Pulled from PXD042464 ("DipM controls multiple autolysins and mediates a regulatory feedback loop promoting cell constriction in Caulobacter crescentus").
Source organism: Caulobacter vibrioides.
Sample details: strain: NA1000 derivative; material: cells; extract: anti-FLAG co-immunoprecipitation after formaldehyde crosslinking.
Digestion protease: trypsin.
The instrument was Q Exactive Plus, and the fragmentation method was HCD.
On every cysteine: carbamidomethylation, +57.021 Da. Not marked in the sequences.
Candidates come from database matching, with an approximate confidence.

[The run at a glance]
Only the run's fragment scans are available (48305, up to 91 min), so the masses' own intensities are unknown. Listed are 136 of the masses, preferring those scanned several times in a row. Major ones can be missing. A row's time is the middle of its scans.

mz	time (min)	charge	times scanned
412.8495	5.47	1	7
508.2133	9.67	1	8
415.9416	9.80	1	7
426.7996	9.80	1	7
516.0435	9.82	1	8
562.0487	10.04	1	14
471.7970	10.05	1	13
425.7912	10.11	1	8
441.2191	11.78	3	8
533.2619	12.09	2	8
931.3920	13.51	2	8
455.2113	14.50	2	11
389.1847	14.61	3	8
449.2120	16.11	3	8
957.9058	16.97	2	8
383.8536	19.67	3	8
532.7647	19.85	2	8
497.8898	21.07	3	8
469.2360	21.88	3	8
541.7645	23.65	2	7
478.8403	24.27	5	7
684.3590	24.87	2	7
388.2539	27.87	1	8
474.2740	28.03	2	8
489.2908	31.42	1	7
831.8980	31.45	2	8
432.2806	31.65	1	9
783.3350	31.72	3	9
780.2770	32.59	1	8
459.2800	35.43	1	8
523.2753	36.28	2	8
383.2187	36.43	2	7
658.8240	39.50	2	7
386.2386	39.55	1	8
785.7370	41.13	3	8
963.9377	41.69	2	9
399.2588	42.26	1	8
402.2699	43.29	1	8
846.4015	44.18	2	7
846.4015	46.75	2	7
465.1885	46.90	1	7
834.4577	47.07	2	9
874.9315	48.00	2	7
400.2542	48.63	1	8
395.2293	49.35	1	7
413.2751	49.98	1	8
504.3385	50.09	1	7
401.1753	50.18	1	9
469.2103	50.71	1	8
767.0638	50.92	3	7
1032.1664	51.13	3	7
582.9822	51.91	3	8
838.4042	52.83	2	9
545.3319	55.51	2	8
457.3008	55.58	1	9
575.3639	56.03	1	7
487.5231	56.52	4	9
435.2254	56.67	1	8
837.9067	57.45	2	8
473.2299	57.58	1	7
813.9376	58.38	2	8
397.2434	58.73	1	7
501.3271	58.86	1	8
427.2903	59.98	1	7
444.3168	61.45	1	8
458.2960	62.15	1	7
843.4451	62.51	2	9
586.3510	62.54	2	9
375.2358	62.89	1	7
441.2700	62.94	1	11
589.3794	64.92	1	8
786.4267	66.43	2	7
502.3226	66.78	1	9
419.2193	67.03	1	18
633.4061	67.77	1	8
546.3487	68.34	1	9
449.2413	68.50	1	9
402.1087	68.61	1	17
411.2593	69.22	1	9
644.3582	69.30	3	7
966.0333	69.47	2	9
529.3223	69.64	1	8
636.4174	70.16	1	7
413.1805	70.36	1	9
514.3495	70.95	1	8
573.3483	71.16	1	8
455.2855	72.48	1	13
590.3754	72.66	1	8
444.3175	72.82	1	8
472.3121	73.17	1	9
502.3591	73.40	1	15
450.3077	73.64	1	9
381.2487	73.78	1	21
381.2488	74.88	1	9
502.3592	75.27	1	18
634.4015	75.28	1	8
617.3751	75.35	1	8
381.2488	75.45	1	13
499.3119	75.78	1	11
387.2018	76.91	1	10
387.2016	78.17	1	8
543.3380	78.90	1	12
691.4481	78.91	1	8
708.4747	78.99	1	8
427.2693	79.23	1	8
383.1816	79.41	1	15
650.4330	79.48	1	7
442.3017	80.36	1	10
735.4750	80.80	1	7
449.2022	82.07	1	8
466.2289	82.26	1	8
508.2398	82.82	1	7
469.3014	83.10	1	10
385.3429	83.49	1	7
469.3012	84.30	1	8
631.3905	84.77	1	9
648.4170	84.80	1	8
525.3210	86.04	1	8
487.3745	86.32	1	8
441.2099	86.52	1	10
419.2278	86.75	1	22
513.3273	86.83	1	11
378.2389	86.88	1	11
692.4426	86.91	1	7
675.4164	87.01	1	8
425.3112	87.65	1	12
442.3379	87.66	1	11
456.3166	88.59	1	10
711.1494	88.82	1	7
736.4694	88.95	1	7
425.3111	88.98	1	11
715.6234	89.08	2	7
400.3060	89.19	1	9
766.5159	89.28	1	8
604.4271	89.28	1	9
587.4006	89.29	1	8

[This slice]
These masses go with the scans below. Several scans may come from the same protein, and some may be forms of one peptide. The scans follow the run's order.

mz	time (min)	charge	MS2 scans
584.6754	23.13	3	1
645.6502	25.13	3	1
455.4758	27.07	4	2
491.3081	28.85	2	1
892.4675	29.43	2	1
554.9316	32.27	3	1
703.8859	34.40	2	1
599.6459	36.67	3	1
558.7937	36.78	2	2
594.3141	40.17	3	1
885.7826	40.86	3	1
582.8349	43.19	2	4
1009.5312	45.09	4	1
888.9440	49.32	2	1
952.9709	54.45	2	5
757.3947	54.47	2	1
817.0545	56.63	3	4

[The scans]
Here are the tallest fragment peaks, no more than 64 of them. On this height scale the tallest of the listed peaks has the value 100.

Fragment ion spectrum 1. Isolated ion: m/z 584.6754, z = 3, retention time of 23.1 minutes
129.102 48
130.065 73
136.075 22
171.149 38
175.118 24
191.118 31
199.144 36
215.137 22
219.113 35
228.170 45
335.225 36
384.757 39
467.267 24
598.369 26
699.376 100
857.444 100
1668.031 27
Leading candidate: RVDKVVVVSAPAEVQR - 90%
Source protein: Dephospho-CoA kinase (coaE, P58100)
Assigned peaks: y6 at 699.376; y8 at 857.444; b5 at 598.369; y1 at 175.118

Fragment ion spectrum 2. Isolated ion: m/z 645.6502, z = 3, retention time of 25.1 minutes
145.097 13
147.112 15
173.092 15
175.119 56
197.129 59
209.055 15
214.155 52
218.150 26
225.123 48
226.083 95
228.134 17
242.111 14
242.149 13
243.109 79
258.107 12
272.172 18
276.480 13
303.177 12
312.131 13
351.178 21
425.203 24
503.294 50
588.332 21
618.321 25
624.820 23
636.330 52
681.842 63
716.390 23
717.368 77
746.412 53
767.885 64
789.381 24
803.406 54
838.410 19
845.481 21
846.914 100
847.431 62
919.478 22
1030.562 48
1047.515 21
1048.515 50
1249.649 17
Leading candidate: NQSATANSMNAVKDSLQR - 99%
Source protein: Flagellin FljN (fljN, O52530)
Assigned peaks: y16 2+ at 846.914; b2-NH3 at 226.083; b2 at 243.109; y13 2+ at 717.368; y14 2+ at 767.885; y12 2+ at 681.842; y1 at 175.119; y15 2+ at 803.406; y6 at 746.412; y4 at 503.294; y9 at 1030.562; y5 at 618.321; y11 2+ at 624.820; y7 at 845.481; y16-NH3 2+ at 838.410; internal AT at 173.092; internal AT-CO at 145.097; b3-H2O at 312.131; y2 at 303.177
Likely interfering peptide: QLEAMQEQIAK (2+), giving y1 at 147.112; y2 at 218.150; b2 at 242.149; y5 at 588.332; y6 at 716.390; y7 at 847.431; y9 at 1047.515

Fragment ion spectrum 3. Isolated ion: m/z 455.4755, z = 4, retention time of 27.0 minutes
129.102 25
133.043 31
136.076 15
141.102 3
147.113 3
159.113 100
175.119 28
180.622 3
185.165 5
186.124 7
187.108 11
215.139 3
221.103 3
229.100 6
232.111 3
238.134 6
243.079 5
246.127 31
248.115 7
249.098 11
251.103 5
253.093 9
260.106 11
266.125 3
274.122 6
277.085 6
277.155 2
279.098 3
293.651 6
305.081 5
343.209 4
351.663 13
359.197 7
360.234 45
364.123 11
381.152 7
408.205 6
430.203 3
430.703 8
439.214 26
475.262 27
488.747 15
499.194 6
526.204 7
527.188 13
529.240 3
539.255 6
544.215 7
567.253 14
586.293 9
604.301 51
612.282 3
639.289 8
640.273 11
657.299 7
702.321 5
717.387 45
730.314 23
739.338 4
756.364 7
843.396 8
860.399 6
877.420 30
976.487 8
Leading candidate: SVQHDYIVCLEDGKR - 99%
Source protein: ROS/MUCR transcriptional regulator (CCNA_01418, A0A0H3C7B0)
Assigned peaks: a2 at 159.113; y5 at 604.301; y6 at 717.387; y3 at 360.234; imm(C(cam)) at 133.043; internal CL-CO at 246.127; y7 at 877.420; y1 at 175.119; y4 at 475.262; y7 2+ at 439.214; b6 at 730.314; y8 2+ at 488.747; imm(Y) at 136.076; b5 at 567.253; internal VC at 260.106; b2 at 187.108; internal HD at 253.093; y5-H2O at 586.293; b7 at 843.396; y7-NH3 2+ at 430.703; y8 at 976.487; y6 2+ at 359.197; internal QHD at 381.152; internal QHDY at 544.215; internal GK at 186.124; y5-H2O 2+ at 293.651; internal CL at 274.122; y4 2+ at 238.134; y7-NH3 at 860.399; a5 at 539.255; a6 at 702.321; internal DY-CO at 251.103; y3-NH3 at 343.209; y3 2+ at 180.622; y7-H2O 2+ at 430.203; internal QH at 266.125; internal HDYI at 529.240; internal VC-CO at 232.111; internal DY at 279.098; internal YI at 277.155

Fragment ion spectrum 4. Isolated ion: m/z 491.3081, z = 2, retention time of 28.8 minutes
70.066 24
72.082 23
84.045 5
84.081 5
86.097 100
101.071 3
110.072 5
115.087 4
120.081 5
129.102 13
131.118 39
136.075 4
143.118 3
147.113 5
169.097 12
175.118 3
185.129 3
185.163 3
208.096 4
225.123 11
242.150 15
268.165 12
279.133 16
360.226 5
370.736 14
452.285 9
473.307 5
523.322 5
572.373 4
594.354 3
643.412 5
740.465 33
Leading candidate: LQPAVLAAAK - 99%
Source protein: Histidinol dehydrogenase (hisD, Q9A5V1)
Assigned peaks: imm(L/I) at 86.097; y8 at 740.465; imm(P) at 70.066; imm(V) at 72.082; b2 at 242.150; y8 2+ at 370.736; y1-H2O at 129.102; internal PA at 169.097; internal PAV at 268.165; b2-NH3 at 225.123; internal PAVLA at 452.285; y5 at 473.307; imm(K-NH3) at 84.081; y1 at 147.113; imm(Q-NH3) at 84.045; internal PAVLAA at 523.322; y7 at 643.412; y4 at 360.226; y6 at 572.373; imm(Q) at 101.071; internal LA at 185.129

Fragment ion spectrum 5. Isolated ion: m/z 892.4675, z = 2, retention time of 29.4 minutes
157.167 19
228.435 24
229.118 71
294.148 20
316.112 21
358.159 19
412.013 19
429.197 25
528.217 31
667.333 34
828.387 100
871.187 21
Leading candidate: IDEALKTKEHEIMQV - 60%
Source protein: Ribosome-recycling factor (frr, B8GWS0), if the peptide is right
Assigned peaks: b2 at 229.118; b4 at 429.197; internal DEA at 316.112; b3 at 358.159

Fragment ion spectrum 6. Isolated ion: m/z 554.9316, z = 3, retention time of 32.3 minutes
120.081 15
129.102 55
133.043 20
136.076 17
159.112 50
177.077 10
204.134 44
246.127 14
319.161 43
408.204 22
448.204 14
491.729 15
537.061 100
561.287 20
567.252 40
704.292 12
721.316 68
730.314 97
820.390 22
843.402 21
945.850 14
Relative to scan 3, the neutral mass is about 156.10 Da lighter. Shared peaks include that scan's b5, b6 and b7. Moved by the same mass: that scan's y3 to 204.134 (y2 here), y4 to 319.161 (y3 here), y5 to 448.204 (y4 here), y6 to 561.287 (y5 here), y7 to 721.316 (y6 here).
Leading candidate: SVQHDYIVCLEDGK - 99%
Source protein: ROS/MUCR transcriptional regulator (CCNA_01418, A0A0H3C7B0)
Assigned peaks: b6 at 730.314; y6 at 721.316; y1-H2O at 129.102; a2 at 159.112; y2 at 204.134; y3 at 319.161; b5 at 567.252; y7 at 820.390; b7 at 843.402; imm(C(cam)) at 133.043; y5 at 561.287; imm(Y) at 136.076; y4 at 448.204; y6-NH3 at 704.292

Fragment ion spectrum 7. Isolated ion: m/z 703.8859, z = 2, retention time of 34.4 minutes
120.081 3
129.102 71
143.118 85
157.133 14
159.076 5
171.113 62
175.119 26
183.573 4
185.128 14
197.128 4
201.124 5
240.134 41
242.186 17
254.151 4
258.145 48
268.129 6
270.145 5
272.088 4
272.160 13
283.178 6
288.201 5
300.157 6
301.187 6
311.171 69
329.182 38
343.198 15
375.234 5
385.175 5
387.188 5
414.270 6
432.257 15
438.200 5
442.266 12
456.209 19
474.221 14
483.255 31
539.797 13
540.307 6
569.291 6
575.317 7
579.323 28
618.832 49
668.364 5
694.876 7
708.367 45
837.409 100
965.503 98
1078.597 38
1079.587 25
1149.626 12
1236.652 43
Leading candidate: AVSALKEEFGSLR - 99%
Source protein: Ribosome-recycling factor (frr, B8GWS0)
Assigned peaks: y7 at 837.409; y8 at 965.503; a2 at 143.118; b4-H2O at 311.171; b2 at 171.113; y11 2+ at 618.832; b3 at 258.145; y6 at 708.367; y11 at 1236.652; b3-H2O at 240.134; y9 at 1078.597; b4 at 329.182; y8 2+ at 483.255; y5 at 579.323; y1 at 175.119; internal LK at 242.186; y4 at 432.257; internal AL-CO at 157.133; internal AL at 185.128; internal SAL at 272.160; y9 2+ at 539.797; b5 at 442.266; y10 at 1149.626; y10 2+ at 575.317; parent-H2O 2+ at 694.876; a4 at 301.187; a5 at 414.270; y3 at 375.234; y12 2+ at 668.364; internal SL at 201.124; internal SA at 159.076; internal KEE at 387.188; y2 at 288.201; internal SAL-H2O at 254.151; imm(F) at 120.081

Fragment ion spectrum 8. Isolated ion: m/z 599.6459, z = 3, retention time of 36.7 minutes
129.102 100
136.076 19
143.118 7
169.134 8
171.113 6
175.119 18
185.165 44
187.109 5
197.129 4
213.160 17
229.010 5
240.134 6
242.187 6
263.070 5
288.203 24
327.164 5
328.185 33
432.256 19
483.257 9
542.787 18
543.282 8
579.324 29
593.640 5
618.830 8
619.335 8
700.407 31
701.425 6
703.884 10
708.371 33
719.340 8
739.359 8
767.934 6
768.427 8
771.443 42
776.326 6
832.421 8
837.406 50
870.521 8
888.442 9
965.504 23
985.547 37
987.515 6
Against scan 7, this peptide measures about 390.16 Da heavier. Recurring here: that scan's y2, y4, y5, y6, y7, y8, y8 2+ and y11 2+. Moved by the same mass: that scan's b4 to 719.340 (b7 here), b5 to 832.421 (b8 here).
Leading candidate: M[Oxidation]DKAVSALKEEFGSLR - 99%
Source protein: Ribosome-recycling factor (frr, B8GWS0)
Assigned peaks: y7 at 837.406; y6 at 708.371; y5 at 579.324; y2 at 288.203; y8 at 965.504; y4 at 432.256; y1 at 175.119; y13 2+ at 703.884; y8 2+ at 483.257; b8 at 832.421; b8-CH4SO at 768.427; y11 2+ 13C at 619.335; y11 2+ at 618.830; b7 at 719.340; y14 2+ at 767.934; b3-CH4SO at 327.164; b2 at 263.070; parent-H2O 3+ at 593.640

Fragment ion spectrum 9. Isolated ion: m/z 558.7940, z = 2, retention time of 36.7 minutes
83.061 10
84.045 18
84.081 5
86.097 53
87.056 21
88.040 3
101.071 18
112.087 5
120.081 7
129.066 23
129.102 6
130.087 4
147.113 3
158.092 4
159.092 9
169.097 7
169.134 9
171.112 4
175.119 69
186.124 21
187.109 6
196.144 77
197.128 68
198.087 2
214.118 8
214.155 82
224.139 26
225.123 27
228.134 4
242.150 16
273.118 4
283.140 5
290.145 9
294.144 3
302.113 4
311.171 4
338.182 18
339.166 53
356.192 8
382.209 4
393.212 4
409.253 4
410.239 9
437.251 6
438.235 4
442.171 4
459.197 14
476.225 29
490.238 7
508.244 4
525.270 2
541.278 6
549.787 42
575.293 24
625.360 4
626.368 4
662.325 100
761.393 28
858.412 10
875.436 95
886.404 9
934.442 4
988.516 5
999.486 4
Leading candidate: QINVSVWDR - 99%
Source protein: Ribosome-recycling factor (frr, B8GWS0)
Assigned peaks: y5 at 662.325; y7 at 875.436; a2 at 214.155; y1 at 175.119; imm(L/I) at 86.097; b3-NH3 at 339.166; parent-H2O 2+ at 549.787; y3 at 476.225; y6 at 761.393; b2-NH3 at 225.123; b2-H2O at 224.139; y4 at 575.293; imm(N) at 87.056; internal NV-CO at 186.124; b3-H2O at 338.182; imm(Q-NH3) at 84.045; a1 at 101.071; b2 at 242.150; y3-NH3 at 459.197; y7-NH3 at 858.412; imm(W) at 159.092; y2 at 290.145; internal NV at 214.118; b3 at 356.192; internal VS-H2O at 169.097; b4-H2O at 437.251; internal VS at 187.109; y8 at 988.516; imm(R-NH3) at 112.087; y1-NH3 at 158.092; internal IN at 228.134; y2-NH3 at 273.118; internal WD at 302.113; b4-NH3 at 438.235; imm(D) at 88.040; b5-NH3 at 525.270

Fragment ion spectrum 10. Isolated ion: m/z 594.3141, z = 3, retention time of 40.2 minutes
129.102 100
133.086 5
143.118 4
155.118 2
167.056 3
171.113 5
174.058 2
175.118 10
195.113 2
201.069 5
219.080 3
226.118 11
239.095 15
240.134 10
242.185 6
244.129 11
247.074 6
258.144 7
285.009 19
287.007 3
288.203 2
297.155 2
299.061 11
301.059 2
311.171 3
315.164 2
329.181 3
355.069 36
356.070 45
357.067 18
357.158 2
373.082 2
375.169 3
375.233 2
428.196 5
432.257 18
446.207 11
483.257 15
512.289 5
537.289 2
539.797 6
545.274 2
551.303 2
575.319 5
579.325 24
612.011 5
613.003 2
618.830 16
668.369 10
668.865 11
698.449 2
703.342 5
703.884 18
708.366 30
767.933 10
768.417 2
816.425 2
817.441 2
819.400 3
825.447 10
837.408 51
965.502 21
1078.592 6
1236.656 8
Relative to scan 8, the neutral mass is about 16.00 Da lighter. Shared peaks include that scan's y5, y6, y7, y8, y8 2+, y11 2+, y13 2+ and y14 2+. Moved by the same mass: that scan's b2 to 247.074, b7 to 703.342, b8 to 816.425.
Leading candidate: MDKAVSALKEEFGSLR - 99%
Source protein: Ribosome-recycling factor (frr, B8GWS0)
Assigned peaks: y7 at 837.408; y6 at 708.366; y5 at 579.325; y8 at 965.502; y4 at 432.257; y13 2+ at 703.884; y11 2+ at 618.830; y8 2+ at 483.257; y12 2+ 13C at 668.865; internal DK at 244.129; b4 at 446.207; internal KE-H2O at 240.134; y1 at 175.118; y15 2+ at 825.447; y14 2+ at 767.933; y12 2+ at 668.369; y11 at 1236.656; internal KE at 258.144; internal LK at 242.185; b2 at 247.074; y9 2+ at 539.797; y9 at 1078.592; internal AV at 171.113; y14 3+ at 512.289; y10 2+ at 575.319; b7 at 703.342; b4-H2O at 428.196; internal AV-CO at 143.118; internal AVSA at 329.181; a2 at 219.080; y7-H2O at 819.400; b3 at 375.169; b8 at 816.425; b5 at 545.274; internal DKA at 315.164; b10 2+ at 537.289; y2 at 288.203; b3-H2O at 357.158; y3 at 375.233

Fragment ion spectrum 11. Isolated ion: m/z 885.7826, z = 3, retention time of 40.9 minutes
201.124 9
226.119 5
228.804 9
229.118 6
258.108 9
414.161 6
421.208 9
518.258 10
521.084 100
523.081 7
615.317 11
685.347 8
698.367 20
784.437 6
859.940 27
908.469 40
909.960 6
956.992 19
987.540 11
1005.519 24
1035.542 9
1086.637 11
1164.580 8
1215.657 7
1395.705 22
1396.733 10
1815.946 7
Leading candidate: LSSDAATPPPPPEPPPEEPFRADLK - 90%
Source protein: Multimodular transpeptidase-transglycosylase PbpC (pbpC, A0A0H3CES2)
Assigned peaks: y16 2+ at 908.469; y15 2+ at 859.940; y18 2+ at 1005.519; y12 2+ at 698.367; y17 2+ at 956.992; internal PPPPPE at 615.317; internal PPPPE at 518.258; internal DAA at 258.108; internal PPPE at 421.208; b2 at 201.124; internal DL at 229.118

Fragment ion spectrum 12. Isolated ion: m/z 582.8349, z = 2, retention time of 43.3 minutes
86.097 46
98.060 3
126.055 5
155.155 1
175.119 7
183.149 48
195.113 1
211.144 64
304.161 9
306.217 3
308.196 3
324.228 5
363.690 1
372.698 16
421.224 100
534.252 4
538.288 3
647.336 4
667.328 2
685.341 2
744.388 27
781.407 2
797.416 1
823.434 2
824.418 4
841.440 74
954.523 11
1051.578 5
Leading candidate: IPIPPLTEER - 99%
Source protein: Ribosome-recycling factor (frr, B8GWS0)
Assigned peaks: y7 2+ at 421.224; y7 at 841.440; b2 at 211.144; a2 at 183.149; imm(L/I) at 86.097; y6 at 744.388; y6 2+ at 372.698; y8 at 954.523; y2 at 304.161; y1 at 175.119; y9 at 1051.578; b3 at 324.228; y4 at 534.252; y5 at 647.336; y7-NH3 at 824.418; internal PPLTE at 538.288; b3-H2O at 306.217; internal PIP at 308.196; y7-H2O at 823.434; internal PPLTEE at 667.328; internal PP at 195.113; y6-H2O 2+ at 363.690

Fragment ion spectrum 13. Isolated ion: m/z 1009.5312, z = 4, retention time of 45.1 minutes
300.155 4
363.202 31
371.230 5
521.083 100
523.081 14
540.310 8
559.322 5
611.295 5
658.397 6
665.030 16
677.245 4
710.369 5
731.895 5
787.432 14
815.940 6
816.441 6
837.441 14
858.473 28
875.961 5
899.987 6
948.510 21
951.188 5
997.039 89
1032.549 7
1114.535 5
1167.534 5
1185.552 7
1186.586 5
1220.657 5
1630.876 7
Leading candidate: AVEVETVEQEAPPPAPVVEAPPPAPAPVAETKPAEPQAPK - 90%
Source protein: Uncharacterized protein (CCNA_03900, A0A0H3IA83)
Assigned peaks: y20 2+ at 997.039; internal APPP at 363.202; y19 2+ at 948.510; y20 3+ at 665.030; y8 at 837.441; y5 at 540.310; y16 at 1630.876; y21 2+ at 1032.549; b11 at 1185.552; y16 2+ 13C at 816.441; y16 2+ at 815.940; y18 2+ at 899.987; b6-H2O at 611.295; y14 2+ at 731.895; b10 at 1114.535; internal PPPAPV at 559.322; b7-H2O at 710.369; b11-H2O at 1167.534; b3 at 300.155

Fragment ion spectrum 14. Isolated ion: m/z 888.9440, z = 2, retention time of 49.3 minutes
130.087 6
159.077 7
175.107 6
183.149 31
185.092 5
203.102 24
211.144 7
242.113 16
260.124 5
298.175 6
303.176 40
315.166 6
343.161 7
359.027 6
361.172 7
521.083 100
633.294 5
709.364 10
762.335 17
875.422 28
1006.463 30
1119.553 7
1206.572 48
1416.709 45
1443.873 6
Leading candidate: TTGTPISLMIENTDQR - 99%
Source protein: Chorismate synthase (aroC, B8H3W7)
Assigned peaks: y10 at 1206.572; y12 at 1416.709; y2 at 303.176; internal PI-CO at 183.149; y8 at 1006.463; y7 at 875.422; b2 at 203.102; y6 at 762.335; b3-H2O at 242.113; b4 at 361.172; y9 at 1119.553; internal PI at 211.144; internal TG at 159.077; b4-H2O at 343.161; internal PIS at 298.175; a2 at 175.107; y5 at 633.294; b3 at 260.124; b2-H2O at 185.092

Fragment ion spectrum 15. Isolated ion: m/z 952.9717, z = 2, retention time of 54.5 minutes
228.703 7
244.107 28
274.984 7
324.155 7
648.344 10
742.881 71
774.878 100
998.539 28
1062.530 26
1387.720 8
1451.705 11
Leading candidate: WGLPPEYPM[Oxidation]VAPAYAAR - 90%
Source protein: ROS/MUCR transcriptional regulator (CCNA_01418, A0A0H3C7B0)
Assigned peaks: y14 2+ at 774.878; y14-CH4SO 2+ at 742.881; b2 at 244.107; y10-CH4SO at 998.539; y10 at 1062.530; y13 at 1451.705; y6 at 648.344; internal PPE at 324.155

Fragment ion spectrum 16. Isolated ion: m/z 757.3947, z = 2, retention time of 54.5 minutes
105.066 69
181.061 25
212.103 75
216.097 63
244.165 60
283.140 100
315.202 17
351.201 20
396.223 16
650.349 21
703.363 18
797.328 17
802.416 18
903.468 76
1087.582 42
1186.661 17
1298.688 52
Leading candidate: SQPNALTVMAWAPK - 99%
Source protein: Fructose-1,6-bisphosphatase (glpX, A0A0H3C840)
Assigned peaks: internal PNA at 283.140; y8 at 903.468; internal PN at 212.103; b2 at 216.097; y2 at 244.165; y12 at 1298.688; y10 at 1087.582; y7 at 802.416; y6 at 703.363; y3 at 315.202; internal PNAL at 396.223

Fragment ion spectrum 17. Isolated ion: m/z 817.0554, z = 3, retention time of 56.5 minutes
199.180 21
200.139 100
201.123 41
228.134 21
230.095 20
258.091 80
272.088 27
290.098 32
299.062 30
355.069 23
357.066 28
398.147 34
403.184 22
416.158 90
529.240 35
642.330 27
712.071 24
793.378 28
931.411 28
Leading candidate: none found

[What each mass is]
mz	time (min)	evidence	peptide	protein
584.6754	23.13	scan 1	RVDKVVVVSAPAEVQR	coaE
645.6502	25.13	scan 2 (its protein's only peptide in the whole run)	NQSATANSMNAVKDSLQR	fljN (rests on one peptide)
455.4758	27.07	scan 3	SVQHDYIVCLEDGKR	ROS/MUCR transcriptional regulator (A0A0H3C7B0)
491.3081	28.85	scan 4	LQPAVLAAAK	hisD
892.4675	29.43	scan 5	IDEALKTKEHEIMQV (uncertain)	frr, if the peptide is right
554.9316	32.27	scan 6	SVQHDYIVCLEDGK	ROS/MUCR transcriptional regulator (A0A0H3C7B0)
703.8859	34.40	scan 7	AVSALKEEFGSLR	frr
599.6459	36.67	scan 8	M[Oxidation]DKAVSALKEEFGSLR	frr
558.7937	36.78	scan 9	QINVSVWDR	frr
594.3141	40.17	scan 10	MDKAVSALKEEFGSLR	frr
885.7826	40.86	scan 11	LSSDAATPPPPPEPPPEEPFRADLK	pbpC
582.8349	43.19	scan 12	IPIPPLTEER	frr
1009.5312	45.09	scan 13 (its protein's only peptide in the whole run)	AVEVETVEQEAPPPAPVVEAPPPAPAPVAETKPAEPQAPK	Uncharacterized protein (A0A0H3IA83) (rests on one peptide)
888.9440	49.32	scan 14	TTGTPISLMIENTDQR	aroC
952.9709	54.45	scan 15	WGLPPEYPM[Oxidation]VAPAYAAR	ROS/MUCR transcriptional regulator (A0A0H3C7B0)
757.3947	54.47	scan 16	SQPNALTVMAWAPK	glpX
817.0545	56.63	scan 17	unknown	-

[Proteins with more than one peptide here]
- Scans 3, 6 and 15: 3 peptides of ROS/MUCR transcriptional regulator (CCNA_01418, A0A0H3C7B0). These scans cover residues 77-91 and 114-130 of its 148 residues.
- Scans 7, 8, 9, 10 and 12: 4 peptides of Ribosome-recycling factor (frr, B8GWS0). These scans cover residues 16-31, 67-75 and 103-112 of its 188 residues. Scan 5 may belong here too.